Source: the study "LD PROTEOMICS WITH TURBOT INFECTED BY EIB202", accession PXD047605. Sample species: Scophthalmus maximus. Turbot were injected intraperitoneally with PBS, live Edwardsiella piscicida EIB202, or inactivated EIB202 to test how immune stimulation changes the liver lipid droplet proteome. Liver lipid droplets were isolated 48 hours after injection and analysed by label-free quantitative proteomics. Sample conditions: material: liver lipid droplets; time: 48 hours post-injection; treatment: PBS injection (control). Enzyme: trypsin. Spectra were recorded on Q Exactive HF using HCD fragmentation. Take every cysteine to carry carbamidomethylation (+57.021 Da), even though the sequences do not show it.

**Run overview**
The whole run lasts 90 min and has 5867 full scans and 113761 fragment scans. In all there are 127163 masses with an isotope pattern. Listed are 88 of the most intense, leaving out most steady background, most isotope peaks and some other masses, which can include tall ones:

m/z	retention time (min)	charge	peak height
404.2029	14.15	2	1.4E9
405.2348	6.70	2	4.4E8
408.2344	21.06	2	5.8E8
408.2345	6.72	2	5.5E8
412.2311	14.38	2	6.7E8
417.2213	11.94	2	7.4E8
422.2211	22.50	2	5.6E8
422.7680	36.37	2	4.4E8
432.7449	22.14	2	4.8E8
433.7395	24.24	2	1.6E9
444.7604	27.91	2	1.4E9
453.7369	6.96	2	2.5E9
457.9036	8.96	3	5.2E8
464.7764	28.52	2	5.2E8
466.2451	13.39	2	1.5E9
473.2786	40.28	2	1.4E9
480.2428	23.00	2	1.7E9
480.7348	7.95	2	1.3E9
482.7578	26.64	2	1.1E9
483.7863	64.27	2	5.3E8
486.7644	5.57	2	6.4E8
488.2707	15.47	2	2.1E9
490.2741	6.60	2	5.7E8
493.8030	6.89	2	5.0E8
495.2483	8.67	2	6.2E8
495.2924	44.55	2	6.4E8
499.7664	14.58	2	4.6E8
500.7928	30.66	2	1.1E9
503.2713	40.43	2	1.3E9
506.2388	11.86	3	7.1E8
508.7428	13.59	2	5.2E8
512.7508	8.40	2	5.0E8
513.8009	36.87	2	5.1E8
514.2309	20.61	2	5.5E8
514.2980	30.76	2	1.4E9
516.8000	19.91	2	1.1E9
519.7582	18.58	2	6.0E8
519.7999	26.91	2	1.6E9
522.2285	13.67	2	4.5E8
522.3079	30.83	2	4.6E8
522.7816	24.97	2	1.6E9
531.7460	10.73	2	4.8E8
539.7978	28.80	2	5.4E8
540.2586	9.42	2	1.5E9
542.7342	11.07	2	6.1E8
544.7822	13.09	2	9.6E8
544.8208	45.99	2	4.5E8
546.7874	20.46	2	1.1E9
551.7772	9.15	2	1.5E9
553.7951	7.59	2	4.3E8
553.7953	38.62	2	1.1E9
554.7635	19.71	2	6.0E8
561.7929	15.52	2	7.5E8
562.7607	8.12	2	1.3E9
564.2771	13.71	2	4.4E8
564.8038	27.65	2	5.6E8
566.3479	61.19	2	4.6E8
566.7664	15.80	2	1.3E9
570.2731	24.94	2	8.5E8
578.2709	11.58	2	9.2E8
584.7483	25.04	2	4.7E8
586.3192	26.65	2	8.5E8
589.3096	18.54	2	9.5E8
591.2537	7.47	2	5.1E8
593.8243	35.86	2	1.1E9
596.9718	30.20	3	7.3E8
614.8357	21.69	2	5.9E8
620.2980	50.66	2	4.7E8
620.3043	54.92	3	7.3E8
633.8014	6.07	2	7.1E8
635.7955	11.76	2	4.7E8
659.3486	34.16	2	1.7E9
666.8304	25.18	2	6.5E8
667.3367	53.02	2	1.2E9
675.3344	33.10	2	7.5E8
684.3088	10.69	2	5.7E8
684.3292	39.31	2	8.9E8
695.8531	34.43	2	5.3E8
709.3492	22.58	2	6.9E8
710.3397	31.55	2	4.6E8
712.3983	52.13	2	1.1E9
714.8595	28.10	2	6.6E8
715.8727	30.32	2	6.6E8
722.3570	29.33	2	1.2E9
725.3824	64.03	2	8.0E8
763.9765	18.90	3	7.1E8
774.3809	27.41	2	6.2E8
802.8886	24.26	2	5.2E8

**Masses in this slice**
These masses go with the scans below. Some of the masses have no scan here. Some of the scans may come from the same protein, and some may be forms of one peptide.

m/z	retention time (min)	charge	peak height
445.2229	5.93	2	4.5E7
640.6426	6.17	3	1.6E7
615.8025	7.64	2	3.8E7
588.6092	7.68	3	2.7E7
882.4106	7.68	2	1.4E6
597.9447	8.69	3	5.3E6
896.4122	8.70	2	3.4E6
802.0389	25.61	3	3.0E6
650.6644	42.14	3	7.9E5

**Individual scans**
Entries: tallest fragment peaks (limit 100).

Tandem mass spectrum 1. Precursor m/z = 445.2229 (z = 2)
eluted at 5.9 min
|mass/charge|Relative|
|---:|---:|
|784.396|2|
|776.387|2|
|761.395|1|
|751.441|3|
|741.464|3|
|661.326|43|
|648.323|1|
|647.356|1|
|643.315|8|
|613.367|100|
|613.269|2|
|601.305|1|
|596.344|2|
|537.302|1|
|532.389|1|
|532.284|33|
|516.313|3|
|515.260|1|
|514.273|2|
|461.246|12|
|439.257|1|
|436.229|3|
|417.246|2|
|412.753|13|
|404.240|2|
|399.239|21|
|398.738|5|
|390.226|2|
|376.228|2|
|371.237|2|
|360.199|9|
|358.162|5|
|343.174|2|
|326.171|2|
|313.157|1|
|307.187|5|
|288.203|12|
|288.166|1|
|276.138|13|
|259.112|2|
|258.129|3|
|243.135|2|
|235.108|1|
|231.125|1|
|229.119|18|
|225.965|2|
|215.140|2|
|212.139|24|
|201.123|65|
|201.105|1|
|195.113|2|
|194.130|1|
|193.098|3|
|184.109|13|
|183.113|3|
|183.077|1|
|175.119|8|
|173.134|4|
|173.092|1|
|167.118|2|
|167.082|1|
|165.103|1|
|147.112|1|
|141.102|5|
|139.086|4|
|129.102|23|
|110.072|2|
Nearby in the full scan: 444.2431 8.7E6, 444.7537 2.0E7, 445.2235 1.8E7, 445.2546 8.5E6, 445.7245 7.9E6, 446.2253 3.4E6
Peak annotations: 175.119 (y1) | 360.199 (y3) | 461.246 (y4) | 231.125 (y4²⁺) | 532.284 (y5) | 661.326 (y6) | 229.119 (b2) | 358.162 (b3) | 343.174 (y3-NH3) | 514.273 (y5-H2O) | 515.260 (y5-NH3) | 258.129 (y5-NH3²⁺) | 643.315 (y6-H2O) | 201.123 (a2) | 173.092 (internal-AT) | 215.140 (internal-LE-CO) | 243.135 (internal-LE)
Top candidate: DLEATGQR (99%)

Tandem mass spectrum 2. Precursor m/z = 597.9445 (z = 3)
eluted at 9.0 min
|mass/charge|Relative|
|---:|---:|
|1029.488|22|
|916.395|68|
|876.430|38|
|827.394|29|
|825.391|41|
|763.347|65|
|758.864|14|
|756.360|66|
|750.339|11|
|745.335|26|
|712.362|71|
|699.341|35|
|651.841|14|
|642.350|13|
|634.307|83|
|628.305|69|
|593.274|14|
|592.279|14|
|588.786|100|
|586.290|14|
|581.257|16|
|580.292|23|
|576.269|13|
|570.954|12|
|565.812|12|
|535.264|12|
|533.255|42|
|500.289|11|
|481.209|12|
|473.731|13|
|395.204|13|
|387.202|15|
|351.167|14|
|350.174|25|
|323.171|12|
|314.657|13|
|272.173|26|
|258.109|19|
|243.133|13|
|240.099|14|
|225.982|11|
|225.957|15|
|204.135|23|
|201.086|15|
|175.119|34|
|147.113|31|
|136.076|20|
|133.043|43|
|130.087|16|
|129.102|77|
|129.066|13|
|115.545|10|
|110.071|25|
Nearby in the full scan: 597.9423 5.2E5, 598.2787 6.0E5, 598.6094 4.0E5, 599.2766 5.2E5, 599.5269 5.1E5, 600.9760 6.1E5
Peak annotations: 147.113 (y1) | 204.135 (y2) | 533.255 (y5) | 634.307 (y6) | 763.347 (y7) | 876.430 (y8) | 628.305 (b5) | 314.657 (b5²⁺) | 699.341 (b6) | 350.174 (b6²⁺) | 756.360 (b7) | 916.395 (b8) | 1029.488 (b9) | 129.102 (y1-H2O) | 130.087 (y1-NH3) | 745.335 (y7-H2O) | 129.066 (internal-AG) | 201.086 (internal-AE) | 240.099 (internal-EQ-H2O) | 243.133 (internal-LE) | 258.109 (internal-EQ) | 133.043 (Imm-C(cam))
Top candidate: RVEQDAGCLETAEEGK (99%)

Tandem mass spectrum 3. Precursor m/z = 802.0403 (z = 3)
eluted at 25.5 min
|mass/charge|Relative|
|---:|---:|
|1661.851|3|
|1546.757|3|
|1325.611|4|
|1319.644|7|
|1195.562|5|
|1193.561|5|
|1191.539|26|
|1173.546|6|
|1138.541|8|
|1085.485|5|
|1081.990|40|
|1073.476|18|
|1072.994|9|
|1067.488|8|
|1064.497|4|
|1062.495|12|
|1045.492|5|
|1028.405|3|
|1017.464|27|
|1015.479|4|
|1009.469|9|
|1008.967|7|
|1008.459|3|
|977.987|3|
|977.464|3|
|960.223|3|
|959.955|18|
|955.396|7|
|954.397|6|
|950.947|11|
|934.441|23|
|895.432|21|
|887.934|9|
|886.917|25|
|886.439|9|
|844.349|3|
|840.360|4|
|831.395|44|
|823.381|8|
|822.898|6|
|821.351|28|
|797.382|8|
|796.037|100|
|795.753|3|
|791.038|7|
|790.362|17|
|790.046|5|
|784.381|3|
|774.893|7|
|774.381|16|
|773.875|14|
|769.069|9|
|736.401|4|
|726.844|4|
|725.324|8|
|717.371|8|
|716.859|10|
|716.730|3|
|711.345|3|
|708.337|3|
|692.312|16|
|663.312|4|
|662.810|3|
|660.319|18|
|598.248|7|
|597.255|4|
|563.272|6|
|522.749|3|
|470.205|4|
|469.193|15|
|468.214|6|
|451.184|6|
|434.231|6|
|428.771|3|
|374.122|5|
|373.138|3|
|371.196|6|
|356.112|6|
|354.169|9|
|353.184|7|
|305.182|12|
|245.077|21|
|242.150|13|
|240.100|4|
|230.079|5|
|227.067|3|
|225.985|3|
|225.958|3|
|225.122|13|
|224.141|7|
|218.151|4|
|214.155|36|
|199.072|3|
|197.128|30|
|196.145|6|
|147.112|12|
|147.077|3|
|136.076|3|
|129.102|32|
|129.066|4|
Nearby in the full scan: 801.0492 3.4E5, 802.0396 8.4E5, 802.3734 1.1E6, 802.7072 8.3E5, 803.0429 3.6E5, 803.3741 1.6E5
Peak annotations: 147.112 (y1) | 218.151 (y2) | 305.182 (y3) | 434.231 (y4) | 563.272 (y5) | 692.312 (y6) | 821.351 (y7) | 934.441 (y8) | 1062.495 (y9) | 1191.539 (y10) | 1319.644 (y11) | 660.319 (y11²⁺) | 716.859 (y12²⁺) | 774.381 (y13²⁺) | 831.395 (y14²⁺) | 895.432 (y15²⁺) | 959.955 (y16²⁺) | 1017.464 (y17²⁺) | 1081.990 (y18²⁺) | 1138.541 (y19²⁺) | 242.150 (b2) | 371.196 (b3) | 1085.485 (b9) | 129.102 (y1-H2O) | 522.749 (y9-H2O²⁺) | 1173.546 (y10-H2O) | 708.337 (y12-NH3²⁺) | 822.898 (y14-NH3²⁺) | 886.917 (y15-NH3²⁺) | 950.947 (y16-H2O²⁺) | 1008.459 (y17-H2O²⁺) | 1008.967 (y17-NH3²⁺) | 1072.994 (y18-H2O²⁺) | 1073.476 (y18-NH3²⁺) | 224.141 (b2-H2O) | 225.122 (b2-NH3) | 353.184 (b3-H2O) | 354.169 (b3-NH3) | 468.214 (b4-H2O) | 469.193 (b4-NH3) | 597.255 (b5-H2O) | 725.324 (b6-H2O) | 954.397 (b8-H2O) | 1195.562 (b10-H2O) | 1325.611 (b11-NH3) | 662.810 (b11-H2O²⁺) | 726.844 (b12-H2O²⁺) | 214.155 (a2) | 796.037 (precursor-H2O³⁺) | 227.067 (internal-ED-H2O) | 230.079 (internal-NN[+0.9840]) | 245.077 (internal-ED) | 356.112 (internal-EDE-H2O) | 373.138 (internal-DEQ) | 374.122 (internal-EDE) | 663.312 (b11-H2O²⁺ isotope) | 955.396 (b8-H2O isotope) | 1009.469 (y17-NH3²⁺ isotope)
Top candidate: QLEDEQNN[+0.9840]LKEQLEEEESAK (55%) / QLEDEQN[+0.9840]NLKEQLEEEESAK (40%)
The peaks do not settle the modification site.

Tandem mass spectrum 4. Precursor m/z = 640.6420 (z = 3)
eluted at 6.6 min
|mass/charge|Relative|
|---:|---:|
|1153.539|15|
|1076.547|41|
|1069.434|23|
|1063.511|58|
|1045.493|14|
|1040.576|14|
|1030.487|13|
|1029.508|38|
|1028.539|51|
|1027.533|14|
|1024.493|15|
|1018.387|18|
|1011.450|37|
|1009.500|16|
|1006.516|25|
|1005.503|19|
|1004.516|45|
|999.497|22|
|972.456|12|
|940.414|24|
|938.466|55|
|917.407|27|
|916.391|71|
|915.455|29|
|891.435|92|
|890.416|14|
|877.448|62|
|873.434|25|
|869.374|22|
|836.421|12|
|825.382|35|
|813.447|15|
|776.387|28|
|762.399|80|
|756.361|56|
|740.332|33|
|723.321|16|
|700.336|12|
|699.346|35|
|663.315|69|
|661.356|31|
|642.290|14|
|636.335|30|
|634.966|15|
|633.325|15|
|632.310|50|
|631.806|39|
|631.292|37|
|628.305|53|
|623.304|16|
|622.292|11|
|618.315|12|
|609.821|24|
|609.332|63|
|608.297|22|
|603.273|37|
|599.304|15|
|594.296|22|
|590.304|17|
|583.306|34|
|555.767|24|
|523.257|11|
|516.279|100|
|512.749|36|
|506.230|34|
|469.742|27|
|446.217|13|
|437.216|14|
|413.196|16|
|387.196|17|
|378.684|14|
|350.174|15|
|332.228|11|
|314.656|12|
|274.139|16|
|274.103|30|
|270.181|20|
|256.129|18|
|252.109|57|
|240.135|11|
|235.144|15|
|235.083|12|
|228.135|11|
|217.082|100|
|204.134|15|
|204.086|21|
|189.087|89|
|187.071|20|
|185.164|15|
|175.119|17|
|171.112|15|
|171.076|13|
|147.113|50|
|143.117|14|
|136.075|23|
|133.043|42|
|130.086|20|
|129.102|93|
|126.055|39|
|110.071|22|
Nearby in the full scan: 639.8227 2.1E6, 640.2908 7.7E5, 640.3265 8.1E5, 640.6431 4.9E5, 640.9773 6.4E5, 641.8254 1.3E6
Compared with scan 2, the neutral mass is about 128.09 Da heavier. Shared peaks include that scan's b5, b5²⁺, b6, b6²⁺, b7, b8 and y1. Shifted by that mass: that scan's y2 to 332.228 (y3 here), y5 to 661.356 (y6 here), y6 to 762.399 (y7 here), y7 to 891.435 (y8 here), y8 to 1004.516 (y9 here).
Peak annotations: 147.113 (y1) | 332.228 (y3) | 590.304 (y5) | 661.356 (y6) | 762.399 (y7) | 891.435 (y8) | 446.217 (y8²⁺) | 1004.516 (y9) | 628.305 (b5) | 314.656 (b5²⁺) | 699.346 (b6) | 350.174 (b6²⁺) | 756.361 (b7) | 378.684 (b7²⁺) | 916.391 (b8) | 129.102 (y1-H2O) | 130.086 (y1-NH3) | 873.434 (y8-H2O) | 437.216 (y8-H2O²⁺) | 1011.450 (b9-H2O) | 506.230 (b9-H2O²⁺) | 634.966 (precursor-NH3³⁺) | 133.043 (Imm-C(cam))
Top candidate: RVEQDAGCLETAEEGKK (99%)
Further peaks fit a co-eluting peptide: GLVAAEHPDSER [z=2] - 171.112 (b2) | 175.119 (y1) | 270.181 (b3) | 603.273 (y5) | 740.332 (y6) | 869.374 (y7) | 940.414 (y8)

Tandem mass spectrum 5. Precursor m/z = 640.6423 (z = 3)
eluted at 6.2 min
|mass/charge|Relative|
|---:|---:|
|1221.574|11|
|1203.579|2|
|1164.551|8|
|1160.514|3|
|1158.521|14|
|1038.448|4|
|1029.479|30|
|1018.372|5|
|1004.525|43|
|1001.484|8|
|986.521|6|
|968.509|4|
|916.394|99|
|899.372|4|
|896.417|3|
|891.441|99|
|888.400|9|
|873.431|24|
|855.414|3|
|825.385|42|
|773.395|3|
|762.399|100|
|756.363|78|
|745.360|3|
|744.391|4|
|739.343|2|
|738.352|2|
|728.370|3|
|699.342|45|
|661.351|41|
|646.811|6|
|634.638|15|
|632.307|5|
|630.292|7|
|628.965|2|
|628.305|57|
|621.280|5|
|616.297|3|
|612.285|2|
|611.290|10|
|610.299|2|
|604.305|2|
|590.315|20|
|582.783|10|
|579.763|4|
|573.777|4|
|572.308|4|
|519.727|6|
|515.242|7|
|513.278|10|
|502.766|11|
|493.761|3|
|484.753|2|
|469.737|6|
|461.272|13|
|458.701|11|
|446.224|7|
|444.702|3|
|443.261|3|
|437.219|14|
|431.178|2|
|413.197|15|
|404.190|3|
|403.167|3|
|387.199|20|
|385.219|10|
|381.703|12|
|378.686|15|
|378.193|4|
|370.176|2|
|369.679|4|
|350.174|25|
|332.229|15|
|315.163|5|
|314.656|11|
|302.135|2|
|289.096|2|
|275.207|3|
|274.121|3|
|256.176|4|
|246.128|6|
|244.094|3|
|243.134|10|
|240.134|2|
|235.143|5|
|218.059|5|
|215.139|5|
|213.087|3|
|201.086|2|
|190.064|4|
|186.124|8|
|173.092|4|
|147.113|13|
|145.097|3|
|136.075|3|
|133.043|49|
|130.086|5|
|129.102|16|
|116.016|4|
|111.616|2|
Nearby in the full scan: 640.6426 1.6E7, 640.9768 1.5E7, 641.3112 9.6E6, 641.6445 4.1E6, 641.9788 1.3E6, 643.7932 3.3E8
The same precursor as scan 4 and at about the same time. Shared peaks include that scan's y1, y3, y5, y6, y7, y8, y8²⁺ and y9.
Peak annotations: 147.113 (y1) | 275.207 (y2) | 332.229 (y3) | 461.272 (y4) | 590.315 (y5) | 661.351 (y6) | 762.399 (y7) | 381.703 (y7²⁺) | 891.441 (y8) | 446.224 (y8²⁺) | 1004.525 (y9) | 502.766 (y9²⁺) | 1164.551 (y10) | 582.783 (y10²⁺) | 1221.574 (y11) | 611.290 (y11²⁺) | 646.811 (y12²⁺) | 256.176 (b2) | 385.219 (b3) | 513.278 (b4) | 628.305 (b5) | 314.656 (b5²⁺) | 699.342 (b6) | 350.174 (b6²⁺) | 756.363 (b7) | 378.686 (b7²⁺) | 916.394 (b8) | 458.701 (b8²⁺) | 1029.479 (b9) | 515.242 (b9²⁺) | 1158.521 (b10) | 579.763 (b10²⁺) | 630.292 (b11²⁺) | 129.102 (y1-H2O) | 130.086 (y1-NH3) | 443.261 (y4-H2O) | 572.308 (y5-H2O) | 744.391 (y7-H2O) | 873.431 (y8-H2O) | 437.219 (y8-H2O²⁺) | 986.521 (y9-H2O) | 493.761 (y9-H2O²⁺) | 573.777 (y10-H2O²⁺) | 610.299 (b5-H2O) | 738.352 (b7-H2O) | 739.343 (b7-NH3) | 369.679 (b7-H2O²⁺) | 370.176 (b7-NH3²⁺) | 899.372 (b8-NH3) | 621.280 (b11-H2O²⁺) | 728.370 (a7) | 888.400 (a8) | 1001.484 (a9) | 634.638 (precursor-H2O³⁺) | 145.097 (internal-TA-CO) | 173.092 (internal-TA) | 186.124 (internal-GK) | 190.064 (internal-GC-CO) | 201.086 (internal-AE) | 215.139 (internal-LE-CO) | 218.059 (internal-GC) | 243.134 (internal-LE) | 244.094 (internal-QD) | 246.128 (internal-CL-CO) | 274.121 (internal-CL) | 289.096 (internal-AGC) | 302.135 (internal-ETA) | 403.167 (internal-CLE) | 431.178 (internal-ETAE) | 133.043 (Imm-C(cam))
Top candidate: RVEQDAGCLETAEEGKK (99%)

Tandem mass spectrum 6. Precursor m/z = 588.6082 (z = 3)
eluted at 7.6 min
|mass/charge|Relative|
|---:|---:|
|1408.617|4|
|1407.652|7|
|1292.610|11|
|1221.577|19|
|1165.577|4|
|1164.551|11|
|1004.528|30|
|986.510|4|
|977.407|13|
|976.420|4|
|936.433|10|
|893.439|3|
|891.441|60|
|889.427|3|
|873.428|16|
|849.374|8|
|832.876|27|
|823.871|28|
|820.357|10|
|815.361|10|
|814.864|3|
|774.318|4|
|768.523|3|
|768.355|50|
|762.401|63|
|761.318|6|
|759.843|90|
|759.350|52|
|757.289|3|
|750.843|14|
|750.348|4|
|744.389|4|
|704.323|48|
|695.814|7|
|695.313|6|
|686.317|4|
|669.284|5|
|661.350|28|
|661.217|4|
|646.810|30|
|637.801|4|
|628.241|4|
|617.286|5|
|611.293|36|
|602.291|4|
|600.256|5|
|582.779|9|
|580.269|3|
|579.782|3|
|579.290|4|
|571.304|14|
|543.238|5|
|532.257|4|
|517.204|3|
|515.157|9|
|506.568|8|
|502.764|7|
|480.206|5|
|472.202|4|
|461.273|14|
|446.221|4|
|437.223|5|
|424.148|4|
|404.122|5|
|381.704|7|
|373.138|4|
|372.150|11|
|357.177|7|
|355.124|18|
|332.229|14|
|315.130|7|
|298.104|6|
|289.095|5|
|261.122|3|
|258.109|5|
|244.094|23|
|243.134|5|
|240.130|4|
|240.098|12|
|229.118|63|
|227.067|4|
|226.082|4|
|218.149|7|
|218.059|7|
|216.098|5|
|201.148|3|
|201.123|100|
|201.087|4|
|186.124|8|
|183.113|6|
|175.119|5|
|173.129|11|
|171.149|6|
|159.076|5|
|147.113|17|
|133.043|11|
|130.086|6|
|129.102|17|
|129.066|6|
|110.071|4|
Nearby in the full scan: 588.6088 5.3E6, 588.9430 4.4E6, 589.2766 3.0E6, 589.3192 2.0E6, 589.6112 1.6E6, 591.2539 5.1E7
Compared with scan 4, the neutral mass is about 156.10 Da lighter. Recurring here: scan 4's y1, y3, y6, y7, y8, y8²⁺ and y9. Shifted by that mass: scan 4's b5 to 472.202 (b4 here), b6 to 543.238 (b5 here), b7 to 600.256 (b6 here).
Peak annotations: 147.113 (y1) | 332.229 (y3) | 461.273 (y4) | 661.350 (y6) | 762.401 (y7) | 381.704 (y7²⁺) | 891.441 (y8) | 446.221 (y8²⁺) | 1004.528 (y9) | 502.764 (y9²⁺) | 1164.551 (y10) | 582.779 (y10²⁺) | 1221.577 (y11) | 611.293 (y11²⁺) | 1292.610 (y12) | 646.810 (y12²⁺) | 1407.652 (y13) | 704.323 (y13²⁺) | 768.355 (y14²⁺) | 832.876 (y15²⁺) | 229.118 (b2) | 357.177 (b3) | 472.202 (b4) | 543.238 (b5) | 600.256 (b6) | 129.102 (y1-H2O) | 130.086 (y1-NH3) | 744.389 (y7-H2O) | 873.428 (y8-H2O) | 437.223 (y8-H2O²⁺) | 986.510 (y9-H2O) | 602.291 (y11-H2O²⁺) | 637.801 (y12-H2O²⁺) | 695.313 (y13-H2O²⁺) | 695.814 (y13-NH3²⁺) | 759.350 (y14-H2O²⁺) | 759.843 (y14-NH3²⁺) | 823.871 (y15-H2O²⁺) | 201.123 (a2) | 129.066 (internal-AG) | 186.124 (internal-GK) | 201.087 (internal-AE) | 216.098 (internal-QD-CO) | 218.059 (internal-GC) | 240.098 (internal-EQ-H2O) | 243.134 (internal-LE) | 244.094 (internal-QD) | 258.109 (internal-EQ) | 289.095 (internal-AGC) | 315.130 (internal-QDA) | 372.150 (internal-QDAG) | 404.122 (internal-DAGC) | 133.043 (Imm-C(cam))
Top candidate: VEQDAGCLETAEEGKK (99%)

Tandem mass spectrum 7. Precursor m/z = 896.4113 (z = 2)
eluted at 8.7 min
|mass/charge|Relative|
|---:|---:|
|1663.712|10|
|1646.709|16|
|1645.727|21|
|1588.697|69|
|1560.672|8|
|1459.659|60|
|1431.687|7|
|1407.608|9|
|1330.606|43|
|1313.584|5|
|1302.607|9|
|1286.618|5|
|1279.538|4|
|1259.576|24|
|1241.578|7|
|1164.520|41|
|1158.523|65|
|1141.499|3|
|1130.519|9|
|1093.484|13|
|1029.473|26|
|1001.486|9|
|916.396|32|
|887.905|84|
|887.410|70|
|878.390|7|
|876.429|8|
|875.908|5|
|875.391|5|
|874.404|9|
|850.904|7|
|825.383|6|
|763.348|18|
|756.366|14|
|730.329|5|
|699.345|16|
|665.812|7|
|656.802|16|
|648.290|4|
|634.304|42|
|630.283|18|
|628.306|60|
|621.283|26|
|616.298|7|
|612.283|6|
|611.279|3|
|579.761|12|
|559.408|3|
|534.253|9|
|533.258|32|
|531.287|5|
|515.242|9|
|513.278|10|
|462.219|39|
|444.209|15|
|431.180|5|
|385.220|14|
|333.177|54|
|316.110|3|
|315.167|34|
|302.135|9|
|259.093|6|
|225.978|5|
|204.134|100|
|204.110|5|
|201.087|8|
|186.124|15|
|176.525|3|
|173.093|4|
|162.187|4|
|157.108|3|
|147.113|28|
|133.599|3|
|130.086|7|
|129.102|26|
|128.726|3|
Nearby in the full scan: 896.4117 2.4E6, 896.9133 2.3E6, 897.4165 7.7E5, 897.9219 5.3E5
The same neutral mass as scan 2, at another charge and at about the same time. The peaks in common include that scan's b8, b9, y1, y2, y5, y6, y7 and y8.
Peak annotations: 147.113 (y1) | 204.134 (y2) | 333.177 (y3) | 462.219 (y4) | 533.258 (y5) | 634.304 (y6) | 763.348 (y7) | 876.429 (y8) | 1093.484 (y10) | 1164.520 (y11) | 1279.538 (y12) | 1407.608 (y13) | 385.220 (b3) | 513.278 (b4) | 628.306 (b5) | 699.345 (b6) | 756.366 (b7) | 916.396 (b8) | 1029.473 (b9) | 515.242 (b9²⁺) | 1158.523 (b10) | 579.761 (b10²⁺) | 1259.576 (b11) | 630.283 (b11²⁺) | 1330.606 (b12) | 665.812 (b12²⁺) | 1459.659 (b13) | 730.329 (b13²⁺) | 1588.697 (b14) | 1645.727 (b15) | 129.102 (y1-H2O) | 130.086 (y1-NH3) | 186.124 (y2-H2O) | 315.167 (y3-H2O) | 444.209 (y4-H2O) | 616.298 (y6-H2O) | 611.279 (b5-NH3) | 1141.499 (b10-NH3) | 621.283 (b11-H2O²⁺) | 1313.584 (b12-NH3) | 656.802 (b12-H2O²⁺) | 1001.486 (a9) | 1130.519 (a10) | 1302.607 (a12) | 887.410 (precursor-H2O²⁺) | 887.905 (precursor-NH3²⁺) | 173.093 (internal-TA) | 201.087 (internal-AE) | 259.093 (internal-EE) | 302.135 (internal-ETA) | 431.180 (internal-ETAE)
Top candidate: RVEQDAGCLETAEEGK (99%)

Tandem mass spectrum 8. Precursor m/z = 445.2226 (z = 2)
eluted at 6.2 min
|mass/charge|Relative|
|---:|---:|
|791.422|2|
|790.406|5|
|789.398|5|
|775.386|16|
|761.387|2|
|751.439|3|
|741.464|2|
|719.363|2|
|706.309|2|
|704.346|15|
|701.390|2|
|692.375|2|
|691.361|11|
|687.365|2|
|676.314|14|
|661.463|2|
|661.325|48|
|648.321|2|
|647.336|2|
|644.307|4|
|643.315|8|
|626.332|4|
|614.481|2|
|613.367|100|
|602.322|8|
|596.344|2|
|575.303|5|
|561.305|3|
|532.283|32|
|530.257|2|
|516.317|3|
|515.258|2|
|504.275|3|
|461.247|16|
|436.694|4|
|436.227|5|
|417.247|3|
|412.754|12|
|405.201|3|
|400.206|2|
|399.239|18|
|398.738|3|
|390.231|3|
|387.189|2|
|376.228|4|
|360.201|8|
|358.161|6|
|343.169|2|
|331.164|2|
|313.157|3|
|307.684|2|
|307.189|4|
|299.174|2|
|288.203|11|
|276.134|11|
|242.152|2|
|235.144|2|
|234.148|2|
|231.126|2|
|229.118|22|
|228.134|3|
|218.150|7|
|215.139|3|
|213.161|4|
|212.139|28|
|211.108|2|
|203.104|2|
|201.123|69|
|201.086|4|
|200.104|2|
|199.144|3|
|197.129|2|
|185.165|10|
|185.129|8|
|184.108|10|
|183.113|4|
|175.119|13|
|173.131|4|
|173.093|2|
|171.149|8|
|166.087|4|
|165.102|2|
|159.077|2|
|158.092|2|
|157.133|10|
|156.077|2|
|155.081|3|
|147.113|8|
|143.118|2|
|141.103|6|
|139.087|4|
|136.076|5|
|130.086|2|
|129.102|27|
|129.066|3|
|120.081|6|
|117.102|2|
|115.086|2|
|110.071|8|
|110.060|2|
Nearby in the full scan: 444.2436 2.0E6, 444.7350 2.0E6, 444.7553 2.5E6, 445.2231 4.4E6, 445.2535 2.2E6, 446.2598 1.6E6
Same precursor as scan 1 and at about the same time. Shared peaks include that scan's b2, b3, y1, y3, y4, y4²⁺, y5 and y6.
Peak annotations: 175.119 (y1) | 360.201 (y3) | 461.247 (y4) | 231.126 (y4²⁺) | 532.283 (y5) | 661.325 (y6) | 331.164 (y6²⁺) | 229.118 (b2) | 358.161 (b3) | 158.092 (y1-NH3) | 343.169 (y3-NH3) | 515.258 (y5-NH3) | 643.315 (y6-H2O) | 211.108 (b2-H2O) | 201.123 (a2)
Top candidate: DLEATGQR (95%)

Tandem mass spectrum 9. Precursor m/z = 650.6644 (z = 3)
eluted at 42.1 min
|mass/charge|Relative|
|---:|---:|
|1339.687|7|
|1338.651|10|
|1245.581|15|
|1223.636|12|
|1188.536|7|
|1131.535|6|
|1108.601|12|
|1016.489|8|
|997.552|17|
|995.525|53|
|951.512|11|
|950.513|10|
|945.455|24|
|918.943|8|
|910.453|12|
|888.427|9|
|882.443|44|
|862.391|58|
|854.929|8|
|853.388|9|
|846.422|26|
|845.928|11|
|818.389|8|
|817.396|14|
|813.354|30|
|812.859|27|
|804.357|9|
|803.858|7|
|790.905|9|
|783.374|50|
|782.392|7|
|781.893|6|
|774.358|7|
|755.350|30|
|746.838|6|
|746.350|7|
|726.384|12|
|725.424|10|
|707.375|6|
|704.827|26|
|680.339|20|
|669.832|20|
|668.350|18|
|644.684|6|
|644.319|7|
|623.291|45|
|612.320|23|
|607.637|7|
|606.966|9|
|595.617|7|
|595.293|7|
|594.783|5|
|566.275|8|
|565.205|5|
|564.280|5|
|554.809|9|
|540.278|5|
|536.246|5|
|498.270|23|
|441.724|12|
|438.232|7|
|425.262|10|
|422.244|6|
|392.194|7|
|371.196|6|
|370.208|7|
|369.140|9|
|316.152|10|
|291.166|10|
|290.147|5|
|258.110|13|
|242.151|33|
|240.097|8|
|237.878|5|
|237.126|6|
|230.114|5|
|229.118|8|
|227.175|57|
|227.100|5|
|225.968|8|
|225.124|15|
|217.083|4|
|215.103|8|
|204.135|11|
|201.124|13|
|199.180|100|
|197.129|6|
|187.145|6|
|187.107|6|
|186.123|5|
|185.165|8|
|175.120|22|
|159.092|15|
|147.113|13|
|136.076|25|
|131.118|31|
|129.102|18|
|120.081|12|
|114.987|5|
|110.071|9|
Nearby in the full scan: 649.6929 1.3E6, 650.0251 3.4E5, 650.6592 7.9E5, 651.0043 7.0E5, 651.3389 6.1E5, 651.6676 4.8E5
Peak annotations: 175.120 (y1) | 425.262 (y3) | 668.350 (y5) | 783.374 (y6) | 392.194 (y6²⁺) | 882.443 (y7) | 441.724 (y7²⁺) | 995.525 (y8) | 498.270 (y8²⁺) | 1108.601 (y9) | 554.809 (y9²⁺) | 1223.636 (y10) | 612.320 (y10²⁺) | 1338.651 (y11) | 669.832 (y11²⁺) | 726.384 (y12²⁺) | 790.905 (y13²⁺) | 854.929 (y14²⁺) | 918.943 (y15²⁺) | 242.151 (b2) | 370.208 (b3) | 888.427 (b15²⁺) | 781.893 (y13-H2O²⁺) | 782.392 (y13-NH3²⁺) | 845.928 (y14-H2O²⁺) | 846.422 (y14-NH3²⁺) | 910.453 (y15-NH3²⁺) | 225.124 (b2-NH3) | 110.071 (Imm-H)
Top candidate: LQQELDDLLVDQDHLR (45%) / IQQELDDLLVDQDHLR (45%)
The I/L forms fit the peaks equally well.

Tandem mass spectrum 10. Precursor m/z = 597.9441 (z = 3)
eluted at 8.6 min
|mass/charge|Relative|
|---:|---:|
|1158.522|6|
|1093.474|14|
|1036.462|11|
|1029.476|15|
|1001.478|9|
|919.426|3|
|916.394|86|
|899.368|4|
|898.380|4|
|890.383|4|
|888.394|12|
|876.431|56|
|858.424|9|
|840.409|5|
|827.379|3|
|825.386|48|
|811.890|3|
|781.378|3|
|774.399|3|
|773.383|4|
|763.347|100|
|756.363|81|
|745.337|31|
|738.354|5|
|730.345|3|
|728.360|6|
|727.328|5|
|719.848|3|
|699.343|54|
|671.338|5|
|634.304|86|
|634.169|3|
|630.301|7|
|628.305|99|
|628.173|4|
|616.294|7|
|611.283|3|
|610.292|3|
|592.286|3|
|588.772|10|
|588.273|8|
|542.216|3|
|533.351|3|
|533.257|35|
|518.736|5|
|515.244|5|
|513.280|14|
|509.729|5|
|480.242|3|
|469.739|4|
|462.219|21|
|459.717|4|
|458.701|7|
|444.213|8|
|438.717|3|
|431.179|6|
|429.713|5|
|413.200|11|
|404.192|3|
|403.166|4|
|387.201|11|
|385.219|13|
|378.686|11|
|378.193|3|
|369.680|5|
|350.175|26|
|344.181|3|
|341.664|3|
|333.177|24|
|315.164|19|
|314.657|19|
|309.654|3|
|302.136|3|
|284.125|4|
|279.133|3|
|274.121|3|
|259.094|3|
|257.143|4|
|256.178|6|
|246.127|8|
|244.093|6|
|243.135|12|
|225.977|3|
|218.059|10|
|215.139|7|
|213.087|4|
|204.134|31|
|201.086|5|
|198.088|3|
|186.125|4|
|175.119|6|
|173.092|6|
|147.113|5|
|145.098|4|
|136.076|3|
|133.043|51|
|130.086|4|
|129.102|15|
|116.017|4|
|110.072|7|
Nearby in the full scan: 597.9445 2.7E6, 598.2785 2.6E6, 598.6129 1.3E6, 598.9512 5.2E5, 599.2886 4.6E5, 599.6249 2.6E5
The same precursor as scan 2 and at about the same time. Recurring here: scan 2's b8, b9, y1, y2, y5, y6, y7 and y8.
Peak annotations: 147.113 (y1) | 204.134 (y2) | 333.177 (y3) | 462.219 (y4) | 533.257 (y5) | 634.304 (y6) | 763.347 (y7) | 876.431 (y8) | 438.717 (y8²⁺) | 1036.462 (y9) | 518.736 (y9²⁺) | 1093.474 (y10) | 256.178 (b2) | 385.219 (b3) | 513.280 (b4) | 257.143 (b4²⁺) | 628.305 (b5) | 314.657 (b5²⁺) | 699.343 (b6) | 350.175 (b6²⁺) | 756.363 (b7) | 378.686 (b7²⁺) | 916.394 (b8) | 458.701 (b8²⁺) | 1029.476 (b9) | 515.244 (b9²⁺) | 1158.522 (b10) | 129.102 (y1-H2O) | 130.086 (y1-NH3) | 186.125 (y2-H2O) | 315.164 (y3-H2O) | 444.213 (y4-H2O) | 616.294 (y6-H2O) | 745.337 (y7-H2O) | 858.424 (y8-H2O) | 429.713 (y8-H2O²⁺) | 509.729 (y9-H2O²⁺) | 610.292 (b5-H2O) | 611.283 (b5-NH3) | 341.664 (b6-NH3²⁺) | 738.354 (b7-H2O) | 369.680 (b7-H2O²⁺) | 898.380 (b8-H2O) | 899.368 (b8-NH3) | 888.394 (a8) | 1001.478 (a9) | 145.098 (internal-TA-CO) | 173.092 (internal-TA) | 201.086 (internal-AE) | 215.139 (internal-LE-CO) | 218.059 (internal-GC) | 243.135 (internal-LE) | 244.093 (internal-QD) | 246.127 (internal-CL-CO) | 259.094 (internal-EE) | 274.121 (internal-CL) | 284.125 (internal-ETA-H2O) | 302.136 (internal-ETA) | 344.181 (internal-LET) | 403.166 (internal-CLE) | 431.179 (internal-ETAE) | 133.043 (Imm-C(cam))
Top candidate: RVEQDAGCLETAEEGK (99%)

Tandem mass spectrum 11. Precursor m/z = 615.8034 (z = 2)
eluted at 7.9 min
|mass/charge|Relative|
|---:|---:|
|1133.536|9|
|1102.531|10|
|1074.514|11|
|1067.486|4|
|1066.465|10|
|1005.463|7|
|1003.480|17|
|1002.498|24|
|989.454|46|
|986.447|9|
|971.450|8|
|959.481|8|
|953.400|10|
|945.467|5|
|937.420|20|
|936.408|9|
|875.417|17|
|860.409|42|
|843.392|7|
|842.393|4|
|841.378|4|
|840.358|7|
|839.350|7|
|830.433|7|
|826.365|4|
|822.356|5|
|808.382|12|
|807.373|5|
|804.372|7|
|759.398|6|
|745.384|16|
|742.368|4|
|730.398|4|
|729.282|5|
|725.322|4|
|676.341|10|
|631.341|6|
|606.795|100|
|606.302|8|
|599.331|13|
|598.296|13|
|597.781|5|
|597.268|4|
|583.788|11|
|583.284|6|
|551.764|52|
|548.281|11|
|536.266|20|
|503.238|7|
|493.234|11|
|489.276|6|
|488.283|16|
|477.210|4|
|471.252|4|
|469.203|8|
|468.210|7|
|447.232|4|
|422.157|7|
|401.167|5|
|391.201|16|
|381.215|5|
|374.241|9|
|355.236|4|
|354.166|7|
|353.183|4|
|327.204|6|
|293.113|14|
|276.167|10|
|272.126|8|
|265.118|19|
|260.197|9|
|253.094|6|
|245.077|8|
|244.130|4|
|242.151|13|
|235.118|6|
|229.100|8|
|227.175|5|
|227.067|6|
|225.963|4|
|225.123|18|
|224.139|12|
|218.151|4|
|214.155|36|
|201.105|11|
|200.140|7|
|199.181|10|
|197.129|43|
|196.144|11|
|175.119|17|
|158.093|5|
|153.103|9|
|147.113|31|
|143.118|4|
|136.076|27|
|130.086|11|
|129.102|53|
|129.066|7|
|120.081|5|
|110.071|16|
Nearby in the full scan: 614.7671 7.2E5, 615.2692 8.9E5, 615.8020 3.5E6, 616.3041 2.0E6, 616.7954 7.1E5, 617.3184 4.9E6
Peak annotations: 147.113 (y1) | 260.197 (y2) | 374.241 (y3) | 488.283 (y4) | 745.384 (y6) | 860.409 (y7) | 989.454 (y8) | 1102.531 (y9) | 242.151 (b2) | 129.102 (y1-H2O) | 130.086 (y1-NH3) | 471.252 (y4-NH3) | 842.393 (y7-H2O) | 843.392 (y7-NH3) | 971.450 (y8-H2O) | 224.139 (b2-H2O) | 225.123 (b2-NH3) | 353.183 (b3-H2O) | 354.166 (b3-NH3) | 468.210 (b4-H2O) | 839.350 (b7-H2O) | 953.400 (b8-H2O) | 214.155 (a2) | 606.795 (precursor-H2O²⁺) | 227.067 (internal-ED-H2O) | 245.077 (internal-ED)
Top candidate: QLEDEQNNLK (99%)

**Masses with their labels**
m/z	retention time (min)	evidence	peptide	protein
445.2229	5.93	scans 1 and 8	DLEATGQR	Myosin-9 (A0A8D2ZMV8)
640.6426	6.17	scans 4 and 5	RVEQDAGCLETAEEGKK	Myosin-9 (A0A8D2ZMV8)
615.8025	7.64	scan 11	QLEDEQNNLK	Myosin-9 (A0A8D2ZMV8)
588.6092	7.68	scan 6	VEQDAGCLETAEEGKK	Myosin-9 (A0A8D2ZMV8)
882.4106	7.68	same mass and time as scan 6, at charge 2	VEQDAGCLETAEEGKK	Myosin-9 (A0A8D2ZMV8)
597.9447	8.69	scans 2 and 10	RVEQDAGCLETAEEGK	Myosin-9 (A0A8D2ZMV8)
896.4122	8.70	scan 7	RVEQDAGCLETAEEGK	Myosin-9 (A0A8D2ZMV8)
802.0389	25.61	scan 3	QLEDEQNN[+0.9840]LKEQLEEEESAK (site uncertain)	Myosin-9 (A0A8D2ZMV8)
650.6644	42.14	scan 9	LQQELDDLLVDQDHLR (I or L uncertain)	Myosin-9 (A0A8D2ZMV8)

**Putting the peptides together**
- Scans 1, 2, 3, 4, 5, 6, 7, 8, 9, 10 and 11: 7 peptides of Myosin-9 (LOC118288546, A0A8D2ZMV8). These scans cover residues 1336-1355, 1375-1391, 1396-1403 and 1421-1436 of its 1959 residues.